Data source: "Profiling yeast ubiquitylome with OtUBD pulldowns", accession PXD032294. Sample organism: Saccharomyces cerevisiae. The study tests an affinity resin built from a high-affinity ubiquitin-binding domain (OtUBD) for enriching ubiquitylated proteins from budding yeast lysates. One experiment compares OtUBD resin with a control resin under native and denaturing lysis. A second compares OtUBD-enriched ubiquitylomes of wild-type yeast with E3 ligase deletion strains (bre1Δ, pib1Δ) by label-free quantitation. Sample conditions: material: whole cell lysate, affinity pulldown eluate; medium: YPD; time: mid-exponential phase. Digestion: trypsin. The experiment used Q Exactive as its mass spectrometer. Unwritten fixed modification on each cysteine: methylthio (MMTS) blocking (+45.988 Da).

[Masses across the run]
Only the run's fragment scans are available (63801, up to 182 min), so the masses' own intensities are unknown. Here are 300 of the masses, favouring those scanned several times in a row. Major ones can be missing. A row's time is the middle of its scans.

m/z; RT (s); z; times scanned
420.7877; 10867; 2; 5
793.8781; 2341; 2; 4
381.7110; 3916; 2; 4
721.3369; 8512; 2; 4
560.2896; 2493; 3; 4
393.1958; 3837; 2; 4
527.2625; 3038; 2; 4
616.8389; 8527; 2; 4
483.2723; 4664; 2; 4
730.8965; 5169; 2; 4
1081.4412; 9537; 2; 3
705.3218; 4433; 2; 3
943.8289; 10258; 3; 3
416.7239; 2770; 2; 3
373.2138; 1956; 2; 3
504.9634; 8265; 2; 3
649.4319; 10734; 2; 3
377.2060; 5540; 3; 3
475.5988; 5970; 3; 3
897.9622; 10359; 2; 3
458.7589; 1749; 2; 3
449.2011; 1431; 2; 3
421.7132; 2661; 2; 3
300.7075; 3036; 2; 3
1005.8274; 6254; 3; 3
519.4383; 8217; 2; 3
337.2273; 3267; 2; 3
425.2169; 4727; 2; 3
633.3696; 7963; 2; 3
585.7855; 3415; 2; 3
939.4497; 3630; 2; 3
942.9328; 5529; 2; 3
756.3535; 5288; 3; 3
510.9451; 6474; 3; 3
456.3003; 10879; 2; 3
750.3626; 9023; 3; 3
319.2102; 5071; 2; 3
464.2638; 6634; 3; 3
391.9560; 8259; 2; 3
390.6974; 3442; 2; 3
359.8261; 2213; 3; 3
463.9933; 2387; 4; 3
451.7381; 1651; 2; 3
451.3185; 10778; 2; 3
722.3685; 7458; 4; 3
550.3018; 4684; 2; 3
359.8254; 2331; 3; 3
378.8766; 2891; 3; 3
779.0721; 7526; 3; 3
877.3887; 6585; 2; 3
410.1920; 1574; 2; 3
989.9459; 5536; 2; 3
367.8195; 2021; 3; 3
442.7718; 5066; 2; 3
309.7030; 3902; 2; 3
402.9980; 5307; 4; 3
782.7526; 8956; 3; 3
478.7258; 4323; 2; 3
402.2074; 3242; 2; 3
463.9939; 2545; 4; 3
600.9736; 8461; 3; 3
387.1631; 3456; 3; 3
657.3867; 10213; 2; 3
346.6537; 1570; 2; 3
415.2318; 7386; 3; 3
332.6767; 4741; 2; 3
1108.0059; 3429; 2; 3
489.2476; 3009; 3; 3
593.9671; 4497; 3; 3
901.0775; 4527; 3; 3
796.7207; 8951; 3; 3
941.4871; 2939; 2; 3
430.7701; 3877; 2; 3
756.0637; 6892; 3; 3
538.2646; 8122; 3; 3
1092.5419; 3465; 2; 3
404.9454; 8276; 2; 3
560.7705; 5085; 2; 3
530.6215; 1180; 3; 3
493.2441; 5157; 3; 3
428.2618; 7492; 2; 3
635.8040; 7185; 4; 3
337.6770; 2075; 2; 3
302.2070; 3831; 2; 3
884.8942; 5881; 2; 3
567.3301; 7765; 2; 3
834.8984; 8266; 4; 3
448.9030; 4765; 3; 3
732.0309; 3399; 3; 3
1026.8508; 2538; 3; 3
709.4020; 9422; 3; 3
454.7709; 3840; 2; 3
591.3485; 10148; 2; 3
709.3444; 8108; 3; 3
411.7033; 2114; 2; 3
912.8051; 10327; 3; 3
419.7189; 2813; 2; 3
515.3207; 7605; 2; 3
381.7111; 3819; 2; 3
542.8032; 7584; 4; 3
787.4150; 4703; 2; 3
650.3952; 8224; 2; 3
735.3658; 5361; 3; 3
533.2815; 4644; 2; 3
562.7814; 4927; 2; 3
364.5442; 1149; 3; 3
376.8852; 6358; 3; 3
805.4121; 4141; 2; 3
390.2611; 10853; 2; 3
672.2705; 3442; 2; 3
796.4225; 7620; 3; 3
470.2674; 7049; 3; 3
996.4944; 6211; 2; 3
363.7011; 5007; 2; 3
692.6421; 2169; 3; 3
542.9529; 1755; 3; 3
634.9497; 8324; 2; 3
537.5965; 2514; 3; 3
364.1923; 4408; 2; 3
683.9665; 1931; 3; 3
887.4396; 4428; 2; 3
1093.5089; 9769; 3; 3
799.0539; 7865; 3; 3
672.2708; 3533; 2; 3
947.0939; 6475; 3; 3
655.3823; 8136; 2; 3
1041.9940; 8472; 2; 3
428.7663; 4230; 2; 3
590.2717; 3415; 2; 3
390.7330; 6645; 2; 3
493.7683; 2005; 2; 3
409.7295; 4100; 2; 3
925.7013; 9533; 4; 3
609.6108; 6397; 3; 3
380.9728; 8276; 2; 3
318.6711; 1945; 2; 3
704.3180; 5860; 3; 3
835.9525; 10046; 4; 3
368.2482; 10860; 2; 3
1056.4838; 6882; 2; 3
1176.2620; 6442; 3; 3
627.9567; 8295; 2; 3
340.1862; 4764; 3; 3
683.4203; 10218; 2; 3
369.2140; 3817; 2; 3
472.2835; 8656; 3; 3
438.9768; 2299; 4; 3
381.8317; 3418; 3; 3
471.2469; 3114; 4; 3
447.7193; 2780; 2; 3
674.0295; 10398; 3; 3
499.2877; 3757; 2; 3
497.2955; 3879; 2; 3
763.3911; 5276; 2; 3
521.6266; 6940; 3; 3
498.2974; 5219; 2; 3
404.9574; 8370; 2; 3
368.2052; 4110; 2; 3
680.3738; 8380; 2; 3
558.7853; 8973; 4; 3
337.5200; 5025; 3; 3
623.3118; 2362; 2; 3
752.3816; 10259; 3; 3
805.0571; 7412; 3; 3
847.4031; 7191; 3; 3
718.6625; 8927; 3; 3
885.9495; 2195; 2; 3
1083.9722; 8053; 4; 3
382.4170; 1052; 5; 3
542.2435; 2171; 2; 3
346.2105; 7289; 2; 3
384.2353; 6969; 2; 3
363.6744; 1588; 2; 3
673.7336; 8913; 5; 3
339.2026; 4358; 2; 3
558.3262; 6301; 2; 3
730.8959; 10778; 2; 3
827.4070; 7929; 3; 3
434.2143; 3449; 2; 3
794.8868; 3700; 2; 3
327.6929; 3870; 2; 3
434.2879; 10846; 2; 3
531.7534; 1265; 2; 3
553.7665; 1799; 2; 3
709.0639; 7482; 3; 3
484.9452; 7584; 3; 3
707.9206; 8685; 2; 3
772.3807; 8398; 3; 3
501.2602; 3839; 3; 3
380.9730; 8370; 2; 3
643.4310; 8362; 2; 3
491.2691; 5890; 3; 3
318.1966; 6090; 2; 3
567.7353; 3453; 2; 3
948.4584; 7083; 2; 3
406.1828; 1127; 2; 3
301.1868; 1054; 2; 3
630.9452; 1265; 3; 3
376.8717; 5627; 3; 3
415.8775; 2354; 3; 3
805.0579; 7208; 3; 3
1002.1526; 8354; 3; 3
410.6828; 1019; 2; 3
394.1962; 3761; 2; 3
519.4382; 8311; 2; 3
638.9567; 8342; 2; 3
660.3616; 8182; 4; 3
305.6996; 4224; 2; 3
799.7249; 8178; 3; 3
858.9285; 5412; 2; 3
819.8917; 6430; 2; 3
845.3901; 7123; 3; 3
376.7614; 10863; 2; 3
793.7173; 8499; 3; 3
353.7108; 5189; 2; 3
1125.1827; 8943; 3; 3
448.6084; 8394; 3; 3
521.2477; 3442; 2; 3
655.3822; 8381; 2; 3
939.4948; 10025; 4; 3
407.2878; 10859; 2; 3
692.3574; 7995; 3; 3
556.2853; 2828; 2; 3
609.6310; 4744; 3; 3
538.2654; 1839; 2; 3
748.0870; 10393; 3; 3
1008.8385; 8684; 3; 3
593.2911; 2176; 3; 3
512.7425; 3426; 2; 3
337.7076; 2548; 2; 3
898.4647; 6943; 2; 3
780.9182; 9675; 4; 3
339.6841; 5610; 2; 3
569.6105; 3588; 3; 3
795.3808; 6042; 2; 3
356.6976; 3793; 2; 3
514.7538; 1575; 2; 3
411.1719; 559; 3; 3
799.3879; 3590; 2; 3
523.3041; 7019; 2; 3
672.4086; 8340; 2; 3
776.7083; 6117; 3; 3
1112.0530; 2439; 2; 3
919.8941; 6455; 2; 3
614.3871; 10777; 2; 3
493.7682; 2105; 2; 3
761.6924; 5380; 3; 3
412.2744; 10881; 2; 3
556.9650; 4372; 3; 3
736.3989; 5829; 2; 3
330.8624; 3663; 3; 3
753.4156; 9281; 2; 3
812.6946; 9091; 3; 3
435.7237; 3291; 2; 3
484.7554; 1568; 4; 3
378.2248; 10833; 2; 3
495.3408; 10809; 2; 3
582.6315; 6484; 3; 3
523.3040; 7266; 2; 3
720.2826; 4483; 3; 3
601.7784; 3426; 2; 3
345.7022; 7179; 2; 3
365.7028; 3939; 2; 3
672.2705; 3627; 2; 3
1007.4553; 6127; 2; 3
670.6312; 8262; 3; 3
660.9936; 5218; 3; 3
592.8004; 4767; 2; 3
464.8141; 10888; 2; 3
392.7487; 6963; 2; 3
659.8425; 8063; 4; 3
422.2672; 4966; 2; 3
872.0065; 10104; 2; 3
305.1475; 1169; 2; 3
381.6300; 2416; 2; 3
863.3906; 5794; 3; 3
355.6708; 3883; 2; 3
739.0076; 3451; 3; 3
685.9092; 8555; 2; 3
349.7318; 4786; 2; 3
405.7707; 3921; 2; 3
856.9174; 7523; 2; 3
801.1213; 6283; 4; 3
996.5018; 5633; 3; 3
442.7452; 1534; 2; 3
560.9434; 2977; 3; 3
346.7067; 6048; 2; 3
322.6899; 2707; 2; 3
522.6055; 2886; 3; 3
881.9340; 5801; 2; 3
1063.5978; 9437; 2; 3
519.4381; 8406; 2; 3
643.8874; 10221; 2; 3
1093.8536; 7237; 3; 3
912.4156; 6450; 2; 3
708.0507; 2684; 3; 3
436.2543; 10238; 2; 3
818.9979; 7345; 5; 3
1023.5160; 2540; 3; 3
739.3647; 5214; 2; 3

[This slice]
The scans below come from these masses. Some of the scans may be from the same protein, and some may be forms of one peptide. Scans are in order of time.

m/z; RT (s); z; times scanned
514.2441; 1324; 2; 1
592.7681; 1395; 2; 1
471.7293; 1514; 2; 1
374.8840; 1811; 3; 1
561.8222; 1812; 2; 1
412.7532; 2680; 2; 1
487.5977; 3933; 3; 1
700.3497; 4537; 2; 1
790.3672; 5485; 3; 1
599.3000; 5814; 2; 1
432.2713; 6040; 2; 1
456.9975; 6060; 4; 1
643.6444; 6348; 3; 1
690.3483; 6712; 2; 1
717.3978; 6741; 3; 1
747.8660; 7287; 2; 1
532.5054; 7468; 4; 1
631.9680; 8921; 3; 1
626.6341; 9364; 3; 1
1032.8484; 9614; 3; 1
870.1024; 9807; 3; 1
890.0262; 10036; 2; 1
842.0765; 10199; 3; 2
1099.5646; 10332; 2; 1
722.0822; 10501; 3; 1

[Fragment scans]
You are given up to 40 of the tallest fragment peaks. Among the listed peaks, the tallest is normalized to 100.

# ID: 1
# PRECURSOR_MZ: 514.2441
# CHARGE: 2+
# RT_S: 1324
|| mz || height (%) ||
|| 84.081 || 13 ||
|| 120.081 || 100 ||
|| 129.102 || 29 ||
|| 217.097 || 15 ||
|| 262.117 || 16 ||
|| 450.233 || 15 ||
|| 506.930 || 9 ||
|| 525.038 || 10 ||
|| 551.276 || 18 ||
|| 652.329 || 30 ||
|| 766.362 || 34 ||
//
Candidate sequences:
- FNNTTTSSR: very strong, 99%
Fragment annotation:
450.233 → y4
551.276 → y5
652.329 → y6
766.362 → y7
262.117 → b2
120.081 → imm F

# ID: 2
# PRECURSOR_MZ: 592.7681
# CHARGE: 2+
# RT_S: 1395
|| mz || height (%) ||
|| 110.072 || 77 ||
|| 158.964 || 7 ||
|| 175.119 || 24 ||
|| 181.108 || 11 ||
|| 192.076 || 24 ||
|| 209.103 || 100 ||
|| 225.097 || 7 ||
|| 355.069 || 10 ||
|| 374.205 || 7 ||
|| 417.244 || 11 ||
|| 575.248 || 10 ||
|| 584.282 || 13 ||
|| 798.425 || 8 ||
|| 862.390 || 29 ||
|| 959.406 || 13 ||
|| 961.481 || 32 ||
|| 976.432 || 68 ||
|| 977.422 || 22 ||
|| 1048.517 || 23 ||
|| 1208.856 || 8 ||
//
Candidate sequences:
- AHNSENDLER: strong, 90%
Fragment annotation:
175.119 → y1
417.244 → y3
862.390 → y7
976.432 → y8
209.103 → b2
959.406 → y8-NH3
181.108 → a2
110.072 → imm H

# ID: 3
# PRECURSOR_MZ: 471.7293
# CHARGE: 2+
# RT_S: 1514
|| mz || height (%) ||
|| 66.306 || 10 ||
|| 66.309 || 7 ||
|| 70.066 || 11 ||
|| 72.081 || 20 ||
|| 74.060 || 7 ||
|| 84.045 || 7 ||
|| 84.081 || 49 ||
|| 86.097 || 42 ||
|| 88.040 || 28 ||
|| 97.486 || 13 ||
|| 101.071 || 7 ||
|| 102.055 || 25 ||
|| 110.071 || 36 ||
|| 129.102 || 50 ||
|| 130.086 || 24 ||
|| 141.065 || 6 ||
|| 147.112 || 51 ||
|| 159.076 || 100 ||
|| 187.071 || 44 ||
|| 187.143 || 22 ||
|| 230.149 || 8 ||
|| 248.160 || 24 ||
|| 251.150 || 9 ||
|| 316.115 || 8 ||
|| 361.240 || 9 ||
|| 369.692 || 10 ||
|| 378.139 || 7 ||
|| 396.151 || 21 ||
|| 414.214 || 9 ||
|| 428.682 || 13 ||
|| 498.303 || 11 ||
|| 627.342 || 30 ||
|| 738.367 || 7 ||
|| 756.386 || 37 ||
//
Candidate sequences:
- DAEEHLTK: very strong, 99%
Fragment annotation:
147.112 → y1
248.160 → y2
361.240 → y3
498.303 → y4
627.342 → y5
756.386 → y6
414.214 → y7(2+)
187.071 → b2
316.115 → b3
129.102 → y1-H2O
130.086 → y1-NH3
230.149 → y2-H2O
369.692 → y6-H2O(2+)
88.040 → a1
159.076 → a2
251.150 → internal HL
378.139 → internal EEH-H2O
396.151 → internal EEH
74.060 → imm T
84.045 → imm E-H2O
84.081 → imm K-NH3
86.097 → imm L/I
102.055 → imm E
110.071 → imm H

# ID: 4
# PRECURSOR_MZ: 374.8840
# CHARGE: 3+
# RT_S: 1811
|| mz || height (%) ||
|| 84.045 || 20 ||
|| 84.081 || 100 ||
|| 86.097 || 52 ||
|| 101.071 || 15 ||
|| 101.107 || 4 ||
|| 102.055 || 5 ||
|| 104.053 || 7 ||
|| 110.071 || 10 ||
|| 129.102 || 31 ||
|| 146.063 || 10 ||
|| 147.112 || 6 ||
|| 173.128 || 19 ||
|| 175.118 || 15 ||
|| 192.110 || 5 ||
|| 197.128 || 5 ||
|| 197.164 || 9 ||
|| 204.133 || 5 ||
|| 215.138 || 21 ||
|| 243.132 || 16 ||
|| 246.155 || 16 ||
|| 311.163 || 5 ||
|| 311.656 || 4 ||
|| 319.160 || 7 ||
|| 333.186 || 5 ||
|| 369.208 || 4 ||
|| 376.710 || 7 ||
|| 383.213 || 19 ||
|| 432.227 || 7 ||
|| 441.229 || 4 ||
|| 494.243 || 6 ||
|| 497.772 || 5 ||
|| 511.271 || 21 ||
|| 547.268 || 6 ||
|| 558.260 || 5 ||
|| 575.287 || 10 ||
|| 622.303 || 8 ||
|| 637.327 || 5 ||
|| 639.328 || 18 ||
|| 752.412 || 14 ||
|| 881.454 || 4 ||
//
Candidate sequences:
- KLEIQQHAR: very strong, 99%
Fragment annotation:
175.118 → y1
246.155 → y2
383.213 → y3
192.110 → y3(2+)
511.271 → y4
639.328 → y5
752.412 → y6
376.710 → y6(2+)
881.454 → y7
441.229 → y7(2+)
497.772 → y8(2+)
494.243 → y4-NH3
622.303 → y5-NH3
311.656 → y5-NH3(2+)
432.227 → y7-H2O(2+)
101.107 → a1
369.208 → precursor-NH3(3+)
215.138 → internal LE-CO
243.132 → internal LE
84.045 → imm E-H2O
84.081 → imm K-NH3
86.097 → imm L/I
101.071 → imm Q
102.055 → imm E
110.071 → imm H

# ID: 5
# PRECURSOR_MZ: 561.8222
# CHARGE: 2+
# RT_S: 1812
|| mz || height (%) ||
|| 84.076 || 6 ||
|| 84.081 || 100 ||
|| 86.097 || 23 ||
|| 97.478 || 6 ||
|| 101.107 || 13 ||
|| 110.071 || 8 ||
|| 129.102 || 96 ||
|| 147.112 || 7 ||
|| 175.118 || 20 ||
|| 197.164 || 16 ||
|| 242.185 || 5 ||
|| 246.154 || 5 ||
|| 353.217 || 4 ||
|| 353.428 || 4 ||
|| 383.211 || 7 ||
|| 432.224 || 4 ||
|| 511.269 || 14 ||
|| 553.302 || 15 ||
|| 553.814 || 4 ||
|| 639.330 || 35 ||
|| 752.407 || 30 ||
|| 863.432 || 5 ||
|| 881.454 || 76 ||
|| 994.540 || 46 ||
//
Same neutral mass as scan 4, at another charge and at about the same time. The peaks in common include that scan's y1, y2, y3, y4, y5, y6 and y7.
Candidate sequences:
- KLEIQQHAR: very strong, 99%
Fragment annotation:
175.118 → y1
246.154 → y2
383.211 → y3
511.269 → y4
639.330 → y5
752.407 → y6
881.454 → y7
994.540 → y8
242.185 → b2
863.432 → y7-H2O
432.224 → y7-H2O(2+)
353.217 → b3-H2O
101.107 → a1
553.302 → precursor-NH3(2+)
84.081 → imm K-NH3
86.097 → imm L/I
110.071 → imm H

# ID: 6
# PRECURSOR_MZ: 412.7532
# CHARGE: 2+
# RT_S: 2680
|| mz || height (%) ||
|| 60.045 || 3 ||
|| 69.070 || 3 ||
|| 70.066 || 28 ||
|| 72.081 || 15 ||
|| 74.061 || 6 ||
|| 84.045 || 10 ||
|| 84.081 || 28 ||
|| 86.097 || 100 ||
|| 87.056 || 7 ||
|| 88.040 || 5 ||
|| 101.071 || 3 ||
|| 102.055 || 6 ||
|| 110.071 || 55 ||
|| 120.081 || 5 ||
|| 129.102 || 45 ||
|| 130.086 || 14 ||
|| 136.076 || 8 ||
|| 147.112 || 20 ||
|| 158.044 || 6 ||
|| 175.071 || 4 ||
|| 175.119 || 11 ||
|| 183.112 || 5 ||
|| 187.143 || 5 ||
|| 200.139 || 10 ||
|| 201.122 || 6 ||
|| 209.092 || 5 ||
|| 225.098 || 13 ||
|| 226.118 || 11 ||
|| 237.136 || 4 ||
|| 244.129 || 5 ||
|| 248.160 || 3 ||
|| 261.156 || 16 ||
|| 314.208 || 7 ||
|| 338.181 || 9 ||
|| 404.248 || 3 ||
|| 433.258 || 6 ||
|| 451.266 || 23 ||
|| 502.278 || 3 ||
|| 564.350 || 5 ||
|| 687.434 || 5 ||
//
Candidate sequences:
- HSLLINK: very strong, 99%
Fragment annotation:
147.112 → y1
261.156 → y2
687.434 → y6
225.098 → b2
338.181 → b3
451.266 → b4
564.350 → b5
129.102 → y1-H2O
130.086 → y1-NH3
244.129 → y2-NH3
433.258 → b4-H2O
183.112 → internal SL-H2O
201.122 → internal SL
314.208 → internal SLL
60.045 → imm S
84.081 → imm K-NH3
86.097 → imm L/I
87.056 → imm N
110.071 → imm H

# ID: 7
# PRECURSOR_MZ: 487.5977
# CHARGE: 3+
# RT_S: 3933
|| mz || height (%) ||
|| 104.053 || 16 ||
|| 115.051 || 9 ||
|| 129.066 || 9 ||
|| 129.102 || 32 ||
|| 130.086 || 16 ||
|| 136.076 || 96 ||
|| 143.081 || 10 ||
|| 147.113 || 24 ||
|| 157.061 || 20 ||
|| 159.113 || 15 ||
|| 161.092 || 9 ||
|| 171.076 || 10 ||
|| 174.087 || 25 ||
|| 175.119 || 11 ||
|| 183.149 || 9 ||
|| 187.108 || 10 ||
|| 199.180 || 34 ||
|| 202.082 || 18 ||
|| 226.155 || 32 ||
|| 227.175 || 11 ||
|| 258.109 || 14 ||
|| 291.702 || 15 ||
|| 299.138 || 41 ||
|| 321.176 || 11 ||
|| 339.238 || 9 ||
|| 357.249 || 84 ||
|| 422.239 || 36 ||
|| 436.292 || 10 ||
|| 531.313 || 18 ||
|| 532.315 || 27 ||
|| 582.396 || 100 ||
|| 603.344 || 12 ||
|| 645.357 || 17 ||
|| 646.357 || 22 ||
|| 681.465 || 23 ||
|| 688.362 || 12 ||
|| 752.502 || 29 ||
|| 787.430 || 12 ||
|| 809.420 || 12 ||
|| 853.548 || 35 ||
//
Candidate sequences:
- NSTSSMTAVPKPLK: very strong, 99%
Fragment annotation:
147.113 → y1
357.249 → y3
582.396 → y5
291.702 → y5(2+)
681.465 → y6
752.502 → y7
853.548 → y8
202.082 → b2
129.102 → y1-H2O
130.086 → y1-NH3
339.238 → y3-H2O
174.087 → a2
226.155 → internal PK
436.292 → internal PKPL
104.053 → imm M

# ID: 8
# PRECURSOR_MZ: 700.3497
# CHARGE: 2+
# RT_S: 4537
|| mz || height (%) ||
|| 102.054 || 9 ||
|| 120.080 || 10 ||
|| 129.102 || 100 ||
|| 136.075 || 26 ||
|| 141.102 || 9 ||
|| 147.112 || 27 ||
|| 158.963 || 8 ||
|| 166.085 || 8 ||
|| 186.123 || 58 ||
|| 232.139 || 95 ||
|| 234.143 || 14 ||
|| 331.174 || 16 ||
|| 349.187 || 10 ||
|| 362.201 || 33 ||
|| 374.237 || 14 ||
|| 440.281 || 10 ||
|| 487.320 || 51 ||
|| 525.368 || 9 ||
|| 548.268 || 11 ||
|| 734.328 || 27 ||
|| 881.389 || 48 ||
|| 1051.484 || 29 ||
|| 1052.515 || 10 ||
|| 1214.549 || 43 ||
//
Candidate sequences:
- GKYGLFADADGASK: very strong, 99%
Fragment annotation:
147.112 → y1
234.143 → y2
362.201 → y4
548.268 → y6
734.328 → y8
881.389 → y9
1051.484 → y11
1214.549 → y12
186.123 → b2
349.187 → b3
129.102 → y1-H2O
331.174 → b3-H2O
120.080 → imm F
136.075 → imm Y

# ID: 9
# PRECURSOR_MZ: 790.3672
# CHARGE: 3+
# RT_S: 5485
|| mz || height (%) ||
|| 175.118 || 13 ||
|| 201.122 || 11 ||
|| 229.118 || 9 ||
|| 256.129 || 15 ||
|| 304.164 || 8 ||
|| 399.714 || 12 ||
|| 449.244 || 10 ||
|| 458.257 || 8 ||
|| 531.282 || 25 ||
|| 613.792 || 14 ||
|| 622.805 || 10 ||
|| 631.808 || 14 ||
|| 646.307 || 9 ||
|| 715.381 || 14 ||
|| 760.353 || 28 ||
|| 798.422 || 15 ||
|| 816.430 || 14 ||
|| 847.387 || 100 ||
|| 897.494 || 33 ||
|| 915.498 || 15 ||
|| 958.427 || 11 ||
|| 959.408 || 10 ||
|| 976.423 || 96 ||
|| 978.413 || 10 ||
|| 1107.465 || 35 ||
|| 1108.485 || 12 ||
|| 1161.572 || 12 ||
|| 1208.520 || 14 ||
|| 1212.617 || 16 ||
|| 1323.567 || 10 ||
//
Candidate sequences:
- EVLHHVTVMDTMESNDNLER: very strong, 99%
Fragment annotation:
175.118 → y1
304.164 → y2
531.282 → y4
646.307 → y5
760.353 → y6
847.387 → y7
976.423 → y8
1107.465 → y9
1208.520 → y10
1323.567 → y11
229.118 → b2
715.381 → b6
816.430 → b7
915.498 → b8
458.257 → b8(2+)
1161.572 → b10
631.808 → b11(2+)
958.427 → y8-H2O
959.408 → y8-NH3
798.422 → b7-H2O
399.714 → b7-H2O(2+)
897.494 → b8-H2O
449.244 → b8-H2O(2+)
622.805 → b11-H2O(2+)
201.122 → a2

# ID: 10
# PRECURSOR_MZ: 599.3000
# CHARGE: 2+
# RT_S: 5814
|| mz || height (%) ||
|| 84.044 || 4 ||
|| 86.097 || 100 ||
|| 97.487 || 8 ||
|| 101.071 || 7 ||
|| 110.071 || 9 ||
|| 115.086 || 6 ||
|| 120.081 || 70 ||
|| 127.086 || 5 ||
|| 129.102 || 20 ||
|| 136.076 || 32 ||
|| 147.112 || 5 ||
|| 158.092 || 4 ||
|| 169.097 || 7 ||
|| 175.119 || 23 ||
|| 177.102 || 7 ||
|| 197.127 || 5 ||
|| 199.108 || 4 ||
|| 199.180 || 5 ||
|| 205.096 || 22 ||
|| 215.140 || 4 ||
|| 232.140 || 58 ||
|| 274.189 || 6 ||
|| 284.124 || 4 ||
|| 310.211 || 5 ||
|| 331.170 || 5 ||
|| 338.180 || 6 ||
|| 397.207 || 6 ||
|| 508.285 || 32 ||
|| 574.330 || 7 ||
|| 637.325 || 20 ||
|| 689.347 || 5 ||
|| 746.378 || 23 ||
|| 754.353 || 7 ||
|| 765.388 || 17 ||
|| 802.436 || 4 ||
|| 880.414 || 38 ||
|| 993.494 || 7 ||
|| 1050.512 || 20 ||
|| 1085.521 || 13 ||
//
Candidate sequences:
- FGLDQEGIYR: very strong, 99%
Fragment annotation:
175.119 → y1
338.180 → y2
508.285 → y4
637.325 → y5
765.388 → y6
880.414 → y7
993.494 → y8
1050.512 → y9
205.096 → b2
158.092 → y1-NH3
177.102 → a2
84.044 → imm E-H2O
86.097 → imm L/I
101.071 → imm Q
120.081 → imm F
136.076 → imm Y

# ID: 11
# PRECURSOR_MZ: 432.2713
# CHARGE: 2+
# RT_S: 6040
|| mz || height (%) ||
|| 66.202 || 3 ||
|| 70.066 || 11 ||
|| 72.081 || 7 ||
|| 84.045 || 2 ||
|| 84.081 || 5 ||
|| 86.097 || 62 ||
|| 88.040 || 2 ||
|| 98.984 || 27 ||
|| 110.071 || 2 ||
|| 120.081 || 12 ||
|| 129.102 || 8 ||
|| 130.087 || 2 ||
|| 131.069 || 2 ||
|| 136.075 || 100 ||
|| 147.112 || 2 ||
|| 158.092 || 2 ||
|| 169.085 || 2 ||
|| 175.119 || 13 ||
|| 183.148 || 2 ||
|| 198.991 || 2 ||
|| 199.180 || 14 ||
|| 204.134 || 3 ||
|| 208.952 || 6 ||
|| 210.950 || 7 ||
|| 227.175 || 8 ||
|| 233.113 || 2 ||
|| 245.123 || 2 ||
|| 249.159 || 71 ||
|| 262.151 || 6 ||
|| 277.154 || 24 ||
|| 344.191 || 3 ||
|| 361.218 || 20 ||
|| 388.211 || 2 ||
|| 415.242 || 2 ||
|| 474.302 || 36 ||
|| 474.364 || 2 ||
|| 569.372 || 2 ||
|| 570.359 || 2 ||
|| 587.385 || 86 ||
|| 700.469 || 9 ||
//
Candidate sequences:
- YLLLVSR: very strong, 99%
Fragment annotation:
175.119 → y1
262.151 → y2
361.218 → y3
474.302 → y4
587.385 → y5
700.469 → y6
277.154 → b2
158.092 → y1-NH3
245.123 → y2-NH3
344.191 → y3-NH3
569.372 → y5-H2O
570.359 → y5-NH3
249.159 → a2
199.180 → internal LL-CO
227.175 → internal LL
72.081 → imm V
86.097 → imm L/I
136.075 → imm Y

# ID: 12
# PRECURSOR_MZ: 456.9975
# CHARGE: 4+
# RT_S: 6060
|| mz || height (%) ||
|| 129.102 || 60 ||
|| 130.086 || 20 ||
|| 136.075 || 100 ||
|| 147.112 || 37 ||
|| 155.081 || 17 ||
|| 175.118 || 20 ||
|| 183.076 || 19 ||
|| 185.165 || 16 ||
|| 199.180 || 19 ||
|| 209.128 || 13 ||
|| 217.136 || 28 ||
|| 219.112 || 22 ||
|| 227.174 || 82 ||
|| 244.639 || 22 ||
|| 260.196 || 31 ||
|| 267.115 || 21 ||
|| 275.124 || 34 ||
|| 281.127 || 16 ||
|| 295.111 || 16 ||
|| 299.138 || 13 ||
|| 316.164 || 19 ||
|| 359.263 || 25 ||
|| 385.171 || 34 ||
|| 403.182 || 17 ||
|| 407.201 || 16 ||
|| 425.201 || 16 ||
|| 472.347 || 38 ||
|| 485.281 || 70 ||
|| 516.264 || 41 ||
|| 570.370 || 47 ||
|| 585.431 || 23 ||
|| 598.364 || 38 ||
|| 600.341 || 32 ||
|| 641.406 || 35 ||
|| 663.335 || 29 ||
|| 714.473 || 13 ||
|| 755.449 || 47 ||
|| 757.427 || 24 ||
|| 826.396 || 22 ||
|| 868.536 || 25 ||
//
Candidate sequences:
- HHQLFYMLNAGIRPK: very strong, 99%
Fragment annotation:
147.112 → y1
570.370 → y5
641.406 → y6
755.449 → y7
868.536 → y8
275.124 → b2
403.182 → b3
516.264 → b4
663.335 → b5
826.396 → b6
129.102 → y1-H2O
130.086 → y1-NH3
385.171 → b3-H2O
267.115 → internal YM-CO
295.111 → internal YM
136.075 → imm Y

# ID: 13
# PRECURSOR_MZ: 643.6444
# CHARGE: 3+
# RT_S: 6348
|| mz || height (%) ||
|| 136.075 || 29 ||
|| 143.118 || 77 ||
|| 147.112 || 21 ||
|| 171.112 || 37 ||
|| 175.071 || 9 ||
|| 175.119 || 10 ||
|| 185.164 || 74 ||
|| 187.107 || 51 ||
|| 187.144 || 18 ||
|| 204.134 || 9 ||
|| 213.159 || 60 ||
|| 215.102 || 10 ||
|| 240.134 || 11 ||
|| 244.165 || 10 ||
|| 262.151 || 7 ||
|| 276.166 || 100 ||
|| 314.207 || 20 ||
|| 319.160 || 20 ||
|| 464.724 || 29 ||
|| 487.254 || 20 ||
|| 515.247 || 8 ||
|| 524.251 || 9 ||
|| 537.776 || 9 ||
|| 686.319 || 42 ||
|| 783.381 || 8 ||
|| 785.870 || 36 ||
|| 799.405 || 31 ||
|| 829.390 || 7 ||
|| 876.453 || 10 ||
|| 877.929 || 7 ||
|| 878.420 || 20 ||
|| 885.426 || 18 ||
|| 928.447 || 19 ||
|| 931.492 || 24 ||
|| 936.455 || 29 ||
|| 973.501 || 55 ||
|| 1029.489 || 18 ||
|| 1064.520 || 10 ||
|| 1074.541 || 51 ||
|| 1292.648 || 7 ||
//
Candidate sequences:
- GISTPFDFQHISHADTR: very strong, 99%
Fragment annotation:
175.119 → y1
276.166 → y2
686.319 → y6
799.405 → y7
936.455 → y8
1064.520 → y9
785.870 → y13(2+)
171.112 → b2
524.251 → y9-NH3(2+)
240.134 → b3-H2O
143.118 → a2

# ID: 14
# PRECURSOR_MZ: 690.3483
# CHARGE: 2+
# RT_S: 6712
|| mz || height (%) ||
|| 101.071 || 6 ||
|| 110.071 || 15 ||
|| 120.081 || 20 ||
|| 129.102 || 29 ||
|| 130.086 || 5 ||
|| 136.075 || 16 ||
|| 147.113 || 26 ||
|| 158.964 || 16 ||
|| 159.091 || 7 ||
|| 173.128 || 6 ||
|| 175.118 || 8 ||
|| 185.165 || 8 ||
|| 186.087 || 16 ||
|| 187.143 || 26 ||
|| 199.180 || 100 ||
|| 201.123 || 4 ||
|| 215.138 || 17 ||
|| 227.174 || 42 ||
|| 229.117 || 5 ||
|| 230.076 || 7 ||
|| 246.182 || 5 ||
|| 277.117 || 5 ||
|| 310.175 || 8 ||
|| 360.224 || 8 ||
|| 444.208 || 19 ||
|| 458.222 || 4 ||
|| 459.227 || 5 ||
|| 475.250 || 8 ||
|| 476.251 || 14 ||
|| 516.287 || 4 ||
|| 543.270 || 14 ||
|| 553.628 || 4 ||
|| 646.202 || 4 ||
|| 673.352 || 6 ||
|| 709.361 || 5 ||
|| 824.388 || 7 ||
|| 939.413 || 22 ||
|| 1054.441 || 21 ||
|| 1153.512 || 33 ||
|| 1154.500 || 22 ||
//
Candidate sequences:
- LIVDN[Deamidated]DNWVYK: very strong, 99%
Fragment annotation:
147.113 → y1
310.175 → y2
709.361 → y5
824.388 → y6
939.413 → y7
1054.441 → y8
1153.512 → y9
227.174 → b2
129.102 → y1-H2O
130.086 → y1-NH3
199.180 → a2
230.076 → internal DN
136.075 → imm Y
159.091 → imm W

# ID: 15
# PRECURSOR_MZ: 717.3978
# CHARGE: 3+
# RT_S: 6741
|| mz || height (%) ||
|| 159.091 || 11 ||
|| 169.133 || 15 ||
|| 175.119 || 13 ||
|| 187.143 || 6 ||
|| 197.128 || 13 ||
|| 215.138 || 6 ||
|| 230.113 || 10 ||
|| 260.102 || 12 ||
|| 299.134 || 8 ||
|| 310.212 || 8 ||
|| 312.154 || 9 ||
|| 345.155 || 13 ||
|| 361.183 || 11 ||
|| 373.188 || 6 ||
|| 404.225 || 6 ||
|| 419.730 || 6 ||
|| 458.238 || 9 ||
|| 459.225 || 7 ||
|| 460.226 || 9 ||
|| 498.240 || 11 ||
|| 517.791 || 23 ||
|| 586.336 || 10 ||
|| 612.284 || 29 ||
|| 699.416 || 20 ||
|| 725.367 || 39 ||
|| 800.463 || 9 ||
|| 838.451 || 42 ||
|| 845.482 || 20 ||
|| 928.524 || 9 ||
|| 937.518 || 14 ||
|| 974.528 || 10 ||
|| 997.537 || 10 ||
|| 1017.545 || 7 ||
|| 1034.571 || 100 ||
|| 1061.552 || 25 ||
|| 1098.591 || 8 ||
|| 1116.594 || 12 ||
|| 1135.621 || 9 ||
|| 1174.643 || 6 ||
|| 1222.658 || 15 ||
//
Candidate sequences:
- KITGWITQSTPVLLNHGER: very strong, 99%
Fragment annotation:
175.119 → y1
361.183 → y3
498.240 → y4
612.284 → y5
725.367 → y6
838.451 → y7
419.730 → y7(2+)
937.518 → y8
1034.571 → y9
517.791 → y9(2+)
1135.621 → y10
1222.658 → y11
586.336 → b5
699.416 → b6
800.463 → b7
928.524 → b8
1116.594 → b10
1017.545 → y9-NH3
997.537 → b9-H2O
1098.591 → b10-H2O
169.133 → internal PV-CO
187.143 → internal IT-CO
197.128 → internal PV
215.138 → internal IT
230.113 → internal TQ
310.212 → internal PVL
345.155 → internal TGW
458.238 → internal ITGW
159.091 → imm W

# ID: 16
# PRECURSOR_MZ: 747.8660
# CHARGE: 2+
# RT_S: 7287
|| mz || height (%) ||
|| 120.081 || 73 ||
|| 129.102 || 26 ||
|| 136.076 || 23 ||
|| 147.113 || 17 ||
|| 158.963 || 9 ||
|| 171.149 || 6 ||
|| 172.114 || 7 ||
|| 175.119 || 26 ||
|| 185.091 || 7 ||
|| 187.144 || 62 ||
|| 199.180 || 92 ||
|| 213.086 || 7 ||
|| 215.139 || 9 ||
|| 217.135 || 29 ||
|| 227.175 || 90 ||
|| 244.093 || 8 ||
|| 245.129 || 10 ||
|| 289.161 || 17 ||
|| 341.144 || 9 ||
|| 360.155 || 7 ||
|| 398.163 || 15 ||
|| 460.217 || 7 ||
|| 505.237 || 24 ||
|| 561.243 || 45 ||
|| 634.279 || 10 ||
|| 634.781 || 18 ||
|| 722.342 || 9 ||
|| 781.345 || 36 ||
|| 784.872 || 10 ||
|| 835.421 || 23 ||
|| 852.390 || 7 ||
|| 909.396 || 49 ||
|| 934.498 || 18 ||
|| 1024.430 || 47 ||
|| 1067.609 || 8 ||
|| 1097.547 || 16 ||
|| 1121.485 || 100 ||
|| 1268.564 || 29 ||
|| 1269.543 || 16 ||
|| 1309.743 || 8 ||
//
Candidate sequences:
- LIFPDGAFESENR: very strong, 99%
Fragment annotation:
175.119 → y1
289.161 → y2
505.237 → y4
634.279 → y5
781.345 → y6
852.390 → y7
909.396 → y8
1024.430 → y9
1121.485 → y10
561.243 → y10(2+)
1268.564 → y11
634.781 → y11(2+)
227.175 → b2
199.180 → a2
185.091 → internal PD-CO
213.086 → internal PD
217.135 → internal FP-CO
244.093 → internal EN
245.129 → internal FP
341.144 → internal PDGA
360.155 → internal FPD
120.081 → imm F

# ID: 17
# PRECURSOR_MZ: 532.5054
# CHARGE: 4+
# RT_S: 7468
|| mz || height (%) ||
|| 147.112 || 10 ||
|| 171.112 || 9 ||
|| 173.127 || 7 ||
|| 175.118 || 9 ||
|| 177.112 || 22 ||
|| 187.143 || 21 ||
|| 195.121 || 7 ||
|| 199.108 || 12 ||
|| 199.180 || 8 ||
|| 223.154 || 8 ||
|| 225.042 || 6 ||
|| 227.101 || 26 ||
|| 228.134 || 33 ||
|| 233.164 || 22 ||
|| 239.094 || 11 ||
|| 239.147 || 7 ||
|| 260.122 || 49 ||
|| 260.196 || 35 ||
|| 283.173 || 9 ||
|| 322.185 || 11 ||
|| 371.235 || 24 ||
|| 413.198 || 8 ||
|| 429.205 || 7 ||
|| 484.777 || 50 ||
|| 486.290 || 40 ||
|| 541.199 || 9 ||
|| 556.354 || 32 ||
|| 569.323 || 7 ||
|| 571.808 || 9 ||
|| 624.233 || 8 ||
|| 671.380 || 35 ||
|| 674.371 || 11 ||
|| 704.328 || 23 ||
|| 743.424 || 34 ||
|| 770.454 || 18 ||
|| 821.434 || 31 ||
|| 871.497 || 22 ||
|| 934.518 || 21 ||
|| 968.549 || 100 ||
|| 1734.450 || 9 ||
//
Candidate sequences:
- SSHDGGTDDLAHLFSTPEIK: strong, 90%
Fragment annotation:
147.112 → y1
260.196 → y2
195.121 → y3(2+)
486.290 → y4
674.371 → y6
821.434 → y7
934.518 → y8
571.808 → y10(2+)
541.199 → b6
371.235 → y3-H2O
569.323 → y5-H2O
624.233 → b7-H2O
322.185 → internal LAH

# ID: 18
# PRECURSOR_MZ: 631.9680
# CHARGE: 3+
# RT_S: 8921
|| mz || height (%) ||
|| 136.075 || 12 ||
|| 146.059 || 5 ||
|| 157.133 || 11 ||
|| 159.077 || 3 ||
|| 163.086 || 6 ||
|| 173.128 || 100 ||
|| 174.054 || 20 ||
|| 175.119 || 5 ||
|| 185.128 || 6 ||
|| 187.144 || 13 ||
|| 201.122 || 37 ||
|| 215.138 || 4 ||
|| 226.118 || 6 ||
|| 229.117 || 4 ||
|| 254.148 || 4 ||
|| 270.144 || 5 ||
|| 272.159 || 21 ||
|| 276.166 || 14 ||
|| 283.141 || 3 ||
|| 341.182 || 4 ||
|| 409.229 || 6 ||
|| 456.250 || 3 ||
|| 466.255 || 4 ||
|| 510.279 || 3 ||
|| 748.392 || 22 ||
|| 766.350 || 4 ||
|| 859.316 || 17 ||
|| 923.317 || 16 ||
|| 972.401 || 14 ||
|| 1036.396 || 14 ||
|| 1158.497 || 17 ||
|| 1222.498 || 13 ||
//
Candidate sequences:
- SIALSSISVLCEDAHM[Oxidation]R: strong, 90%
Fragment annotation:
175.119 → y1
923.317 → y7
1036.396 → y8
1222.498 → y10
201.122 → b2
272.159 → b3
859.316 → y7-CH4SO
972.401 → y8-CH4SO
1158.497 → y10-CH4SO
254.148 → b3-H2O
173.128 → a2
157.133 → internal IA-CO
185.128 → internal IA

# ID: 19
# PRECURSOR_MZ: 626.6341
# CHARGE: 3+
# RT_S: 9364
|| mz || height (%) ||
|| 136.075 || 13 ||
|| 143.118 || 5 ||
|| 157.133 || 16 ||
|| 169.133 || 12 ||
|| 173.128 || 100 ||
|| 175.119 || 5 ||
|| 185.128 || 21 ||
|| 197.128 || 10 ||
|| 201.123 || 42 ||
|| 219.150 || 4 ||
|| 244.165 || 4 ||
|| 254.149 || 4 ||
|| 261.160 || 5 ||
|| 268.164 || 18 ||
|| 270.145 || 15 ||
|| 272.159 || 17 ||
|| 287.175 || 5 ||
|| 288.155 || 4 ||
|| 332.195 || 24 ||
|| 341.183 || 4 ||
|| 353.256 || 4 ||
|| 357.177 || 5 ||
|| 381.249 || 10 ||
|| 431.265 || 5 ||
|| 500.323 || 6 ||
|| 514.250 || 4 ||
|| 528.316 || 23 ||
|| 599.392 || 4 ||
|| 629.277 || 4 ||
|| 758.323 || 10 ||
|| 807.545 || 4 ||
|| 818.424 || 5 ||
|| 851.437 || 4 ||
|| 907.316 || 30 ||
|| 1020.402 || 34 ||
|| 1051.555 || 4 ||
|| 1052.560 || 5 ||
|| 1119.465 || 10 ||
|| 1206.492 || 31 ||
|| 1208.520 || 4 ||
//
Against scan 18, the neutral mass is about 16.00 Da lighter. Recurring here: that scan's b2, b3 and y1. Moved by the same mass: scan 18's y7 to 907.316, y8 to 1020.402, y10 to 1206.492.
Candidate sequences:
- SIALSSISVLCEDAHMR: very strong, 99%
Fragment annotation:
175.119 → y1
514.250 → y4
629.277 → y5
758.323 → y6
907.316 → y7
1020.402 → y8
1119.465 → y9
1206.492 → y10
201.123 → b2
272.159 → b3
254.149 → b3-H2O
173.128 → a2
244.165 → a3
157.133 → internal IA-CO
185.128 → internal IA
270.145 → internal LSS-H2O
288.155 → internal LSS

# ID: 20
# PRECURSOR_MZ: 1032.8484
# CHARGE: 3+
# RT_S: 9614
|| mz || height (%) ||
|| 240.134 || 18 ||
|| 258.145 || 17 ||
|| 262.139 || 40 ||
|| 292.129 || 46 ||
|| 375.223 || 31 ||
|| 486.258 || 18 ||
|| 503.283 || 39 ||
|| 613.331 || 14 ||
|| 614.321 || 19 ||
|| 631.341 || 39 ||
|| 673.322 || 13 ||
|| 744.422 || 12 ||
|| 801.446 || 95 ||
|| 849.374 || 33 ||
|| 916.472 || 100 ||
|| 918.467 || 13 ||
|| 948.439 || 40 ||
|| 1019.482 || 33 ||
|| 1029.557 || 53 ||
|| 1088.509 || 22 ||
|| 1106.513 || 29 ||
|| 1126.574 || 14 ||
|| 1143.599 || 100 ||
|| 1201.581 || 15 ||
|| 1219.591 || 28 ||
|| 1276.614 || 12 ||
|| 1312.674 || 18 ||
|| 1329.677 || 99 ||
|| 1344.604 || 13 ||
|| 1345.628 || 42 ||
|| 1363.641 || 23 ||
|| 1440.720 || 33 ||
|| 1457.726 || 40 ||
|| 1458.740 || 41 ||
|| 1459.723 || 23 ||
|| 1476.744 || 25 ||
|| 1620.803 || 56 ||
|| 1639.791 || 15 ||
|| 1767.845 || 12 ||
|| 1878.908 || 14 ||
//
Candidate sequences:
- TKGDGMTSAVASIGSIYQWNLDGLQQLDK: very strong, 99%
Fragment annotation:
262.139 → y2
375.223 → y3
503.283 → y4
631.341 → y5
744.422 → y6
801.446 → y7
916.472 → y8
1029.557 → y9
1143.599 → y10
1329.677 → y11
1457.726 → y12
1620.803 → y13
849.374 → b9
948.439 → b10
1019.482 → b11
1106.513 → b12
1219.591 → b13
1276.614 → b14
1363.641 → b15
1476.744 → b16
1639.791 → b17
1767.845 → b18
486.258 → y4-NH3
613.331 → y5-H2O
614.321 → y5-NH3
1126.574 → y10-NH3
1440.720 → y12-NH3
1088.509 → b12-H2O
1201.581 → b13-H2O
1345.628 → b15-H2O
673.322 → b15-H2O(2+)
1458.740 → b16-H2O
1459.723 → b16-NH3
240.134 → internal SAV-H2O
258.145 → internal SAV
292.129 → internal YQ

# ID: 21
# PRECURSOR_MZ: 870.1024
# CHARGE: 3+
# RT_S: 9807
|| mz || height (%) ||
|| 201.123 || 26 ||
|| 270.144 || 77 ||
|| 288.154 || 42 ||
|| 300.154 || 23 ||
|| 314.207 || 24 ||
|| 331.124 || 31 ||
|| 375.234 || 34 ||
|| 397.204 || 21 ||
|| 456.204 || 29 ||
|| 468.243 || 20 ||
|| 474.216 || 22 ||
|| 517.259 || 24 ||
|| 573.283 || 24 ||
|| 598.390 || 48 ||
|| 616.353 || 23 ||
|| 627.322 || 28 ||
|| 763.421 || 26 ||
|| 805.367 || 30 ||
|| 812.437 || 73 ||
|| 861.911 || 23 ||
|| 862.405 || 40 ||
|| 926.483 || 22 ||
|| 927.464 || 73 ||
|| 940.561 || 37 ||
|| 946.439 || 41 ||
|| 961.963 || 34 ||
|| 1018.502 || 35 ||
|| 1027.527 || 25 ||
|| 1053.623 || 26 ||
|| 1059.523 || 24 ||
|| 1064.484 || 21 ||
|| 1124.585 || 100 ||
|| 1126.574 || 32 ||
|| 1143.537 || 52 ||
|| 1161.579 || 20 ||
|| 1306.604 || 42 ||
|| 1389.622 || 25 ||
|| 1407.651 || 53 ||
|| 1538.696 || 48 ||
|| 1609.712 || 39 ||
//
Candidate sequences:
- SSLADVLSILAMTYSEN[Deamidated]GKHDSLR: very strong, 98%
Fragment annotation:
375.234 → y3
627.322 → y5
812.437 → y7
927.464 → y8
1143.537 → y10
1306.604 → y11
1407.651 → y12
1538.696 → y13
1609.712 → y14
805.367 → y14(2+)
861.911 → y15(2+)
961.963 → y17(2+)
1018.502 → y18(2+)
288.154 → b3
474.216 → b5
573.283 → b6
1389.622 → y12-H2O
1059.523 → y19-NH3(2+)
270.144 → b3-H2O
456.204 → b5-H2O
201.123 → internal SL
300.154 → internal LAD
314.207 → internal LSI
862.405 → y15(2+) 13C

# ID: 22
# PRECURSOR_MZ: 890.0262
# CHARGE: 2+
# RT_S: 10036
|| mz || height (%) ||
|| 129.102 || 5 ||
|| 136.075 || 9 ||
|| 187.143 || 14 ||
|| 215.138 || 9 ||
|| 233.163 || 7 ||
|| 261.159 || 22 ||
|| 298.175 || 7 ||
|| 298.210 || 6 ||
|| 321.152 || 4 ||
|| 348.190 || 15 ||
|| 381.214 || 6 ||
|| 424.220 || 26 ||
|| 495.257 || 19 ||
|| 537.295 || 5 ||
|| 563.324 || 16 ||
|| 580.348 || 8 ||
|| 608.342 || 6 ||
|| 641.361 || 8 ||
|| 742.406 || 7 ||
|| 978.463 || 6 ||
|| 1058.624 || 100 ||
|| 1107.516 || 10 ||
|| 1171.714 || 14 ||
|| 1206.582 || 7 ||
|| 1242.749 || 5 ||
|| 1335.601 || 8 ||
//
Candidate sequences:
- LFYLALPPSVFLTVAK: strong, 90%
Fragment annotation:
1058.624 → y10
1171.714 → y11
1242.749 → y12
261.159 → b2
424.220 → b3
608.342 → b5
129.102 → y1-H2O
233.163 → a2
580.348 → a5
187.143 → internal LT-CO
215.138 → internal LT
298.210 → internal LAL
348.190 → internal YLA
381.214 → internal PPSV
495.257 → internal FYLA
641.361 → internal PPSVFL
136.075 → imm Y

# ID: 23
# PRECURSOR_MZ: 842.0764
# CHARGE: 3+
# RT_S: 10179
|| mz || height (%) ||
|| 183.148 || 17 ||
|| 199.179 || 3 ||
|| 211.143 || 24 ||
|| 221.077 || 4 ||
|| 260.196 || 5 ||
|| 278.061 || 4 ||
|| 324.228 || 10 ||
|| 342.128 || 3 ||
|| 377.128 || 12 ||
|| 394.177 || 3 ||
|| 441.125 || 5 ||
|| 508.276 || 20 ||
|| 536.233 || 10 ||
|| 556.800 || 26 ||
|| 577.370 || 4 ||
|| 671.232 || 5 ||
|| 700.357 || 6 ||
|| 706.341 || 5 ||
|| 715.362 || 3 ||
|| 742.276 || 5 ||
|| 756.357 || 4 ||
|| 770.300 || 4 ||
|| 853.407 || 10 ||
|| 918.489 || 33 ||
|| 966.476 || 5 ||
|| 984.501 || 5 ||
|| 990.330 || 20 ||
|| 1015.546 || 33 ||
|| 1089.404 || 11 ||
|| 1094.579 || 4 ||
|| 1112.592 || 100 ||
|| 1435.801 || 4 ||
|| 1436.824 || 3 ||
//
Candidate sequences:
- VCQYMVACVPLLPPPEDVAFLK: strong, 90%
Fragment annotation:
260.196 → y2
577.370 → y5
918.489 → y8
1015.546 → y9
508.276 → y9(2+)
1112.592 → y10
556.800 → y10(2+)
1435.801 → y13
377.128 → b3
671.232 → b5
770.300 → b6
990.330 → b8
1089.404 → b9
1094.579 → y10-H2O
984.501 → y18-NH3(2+)
221.077 → a2
183.148 → internal PL-CO
211.143 → internal PL
278.061 → internal CQ
324.228 → internal PLL
342.128 → internal PED
394.177 → internal YMV
441.125 → internal CQY
536.233 → internal PPPED

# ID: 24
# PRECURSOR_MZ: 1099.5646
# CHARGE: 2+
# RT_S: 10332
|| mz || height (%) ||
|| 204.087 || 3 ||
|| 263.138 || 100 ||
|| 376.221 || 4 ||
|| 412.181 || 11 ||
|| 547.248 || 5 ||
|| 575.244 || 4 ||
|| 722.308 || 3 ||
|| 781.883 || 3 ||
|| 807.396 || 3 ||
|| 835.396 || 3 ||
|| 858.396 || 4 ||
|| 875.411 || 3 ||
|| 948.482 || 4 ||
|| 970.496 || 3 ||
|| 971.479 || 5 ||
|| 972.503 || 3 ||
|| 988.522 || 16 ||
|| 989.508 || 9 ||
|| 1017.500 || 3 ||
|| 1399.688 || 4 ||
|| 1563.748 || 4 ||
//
Candidate sequences:
- FGQDVTLNLPEGQYFLIPF: strong, 90%
Fragment annotation:
263.138 → y2
376.221 → y3
547.248 → b5
875.411 → b8
988.522 → b9
1399.688 → b13
858.396 → b8-NH3
970.496 → b9-H2O
971.479 → b9-NH3
412.181 → internal PEGQ
575.244 → internal PEGQY
722.308 → internal PEGQYF

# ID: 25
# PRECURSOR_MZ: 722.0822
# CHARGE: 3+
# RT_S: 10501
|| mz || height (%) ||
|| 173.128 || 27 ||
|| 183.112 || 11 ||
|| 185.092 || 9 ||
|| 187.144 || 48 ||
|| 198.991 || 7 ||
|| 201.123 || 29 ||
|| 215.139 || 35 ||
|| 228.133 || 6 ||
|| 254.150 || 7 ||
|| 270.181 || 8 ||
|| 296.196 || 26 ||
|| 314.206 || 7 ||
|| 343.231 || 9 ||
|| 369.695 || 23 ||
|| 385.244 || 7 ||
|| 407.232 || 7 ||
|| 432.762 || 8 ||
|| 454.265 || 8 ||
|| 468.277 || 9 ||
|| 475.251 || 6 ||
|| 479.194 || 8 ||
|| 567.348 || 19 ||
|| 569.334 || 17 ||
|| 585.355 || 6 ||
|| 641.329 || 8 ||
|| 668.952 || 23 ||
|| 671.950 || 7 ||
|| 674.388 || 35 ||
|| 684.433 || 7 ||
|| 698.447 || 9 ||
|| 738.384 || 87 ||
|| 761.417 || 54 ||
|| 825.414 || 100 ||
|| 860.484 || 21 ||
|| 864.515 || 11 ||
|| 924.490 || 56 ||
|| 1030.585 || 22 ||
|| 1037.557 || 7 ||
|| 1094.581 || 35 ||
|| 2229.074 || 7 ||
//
Candidate sequences:
- VTLASILTTAVGLVSPSFM[Oxidation]LK: very strong, 99%
Fragment annotation:
407.232 → y3
641.329 → y5
738.384 → y6
369.695 → y6(2+)
825.414 → y7
924.490 → y8
1037.557 → y9
1094.581 → y10
201.123 → b2
314.206 → b3
385.244 → b4
585.355 → b6
698.447 → b7
343.231 → y3-CH4SO
674.388 → y6-CH4SO
761.417 → y7-CH4SO
860.484 → y8-CH4SO
1030.585 → y10-CH4SO
183.112 → b2-H2O
296.196 → b3-H2O
454.265 → b5-H2O
567.348 → b6-H2O
173.128 → a2
185.092 → internal SP
187.144 → internal TL-CO
215.139 → internal TL
228.133 → internal AVG
270.181 → internal VGL
479.194 → internal PSFM[Oxidation]

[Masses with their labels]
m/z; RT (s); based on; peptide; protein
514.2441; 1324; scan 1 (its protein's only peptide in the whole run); FNNTTTSSR; MGA2 (rests on one peptide)
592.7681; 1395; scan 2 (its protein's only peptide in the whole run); AHNSENDLER; ENA5 (rests on one peptide)
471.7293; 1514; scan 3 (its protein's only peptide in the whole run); DAEEHLTK; PFA4 (rests on one peptide)
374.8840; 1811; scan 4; KLEIQQHAR; RPL43A
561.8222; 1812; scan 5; KLEIQQHAR; RPL43A
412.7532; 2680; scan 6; HSLLINK; RGD1
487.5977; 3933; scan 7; NSTSSMTAVPKPLK; RPN1
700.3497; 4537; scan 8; GKYGLFADADGASK; ALG5
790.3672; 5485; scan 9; EVLHHVTVMDTMESNDNLER; APS1
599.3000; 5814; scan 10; FGLDQEGIYR; RGD1
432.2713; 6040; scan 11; YLLLVSR; APS1
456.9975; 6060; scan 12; HHQLFYMLNAGIRPK; RPN1
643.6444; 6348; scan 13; GISTPFDFQHISHADTR; GIC2
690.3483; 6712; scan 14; LIVDN[Deamidated]DNWVYK; RPN1
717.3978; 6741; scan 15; KITGWITQSTPVLLNHGER; RPN1
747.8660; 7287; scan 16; LIFPDGAFESENR; SYO1
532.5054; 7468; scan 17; SSHDGGTDDLAHLFSTPEIK; RGD1
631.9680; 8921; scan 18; SIALSSISVLCEDAHM[Oxidation]R; SYO1
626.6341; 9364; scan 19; SIALSSISVLCEDAHMR; SYO1
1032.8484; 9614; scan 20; TKGDGMTSAVASIGSIYQWNLDGLQQLDK; RPN1
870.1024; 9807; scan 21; SSLADVLSILAMTYSEN[Deamidated]GKHDSLR; RPN1
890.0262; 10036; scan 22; LFYLALPPSVFLTVAK; ZWF1
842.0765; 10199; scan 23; VCQYMVACVPLLPPPEDVAFLK; RPN1
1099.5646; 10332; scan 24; FGQDVTLNLPEGQYFLIPF; IRC22
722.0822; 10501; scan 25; VTLASILTTAVGLVSPSFM[Oxidation]LK; RPN1

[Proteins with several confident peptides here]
- Scans 6, 10 and 17: 3 peptides of RHO GTPase-activating protein RGD1 (RGD1, P38339). These scans cover residues 17-36, 309-315 and 499-508 of its 666 residues.
- Scans 7, 12, 14, 15, 20, 21, 23 and 25: 8 peptides of 26S proteasome regulatory subunit RPN1 (RPN1, P38764). These scans cover residues 77-90, 113-136, 245-266, 399-438, 876-911 and 944-962 of its 993 residues.
- Scans 9 and 11: 2 peptides of AP-1 complex subunit sigma-1 (APS1, P35181). These scans cover residues 6-12 and 134-153 of its 156 residues.
- Scans 16, 18 and 19: 2 peptides of Synchronized import protein 1 (SYO1, Q07395). These scans cover residues 53-69 and 456-468 of its 620 residues.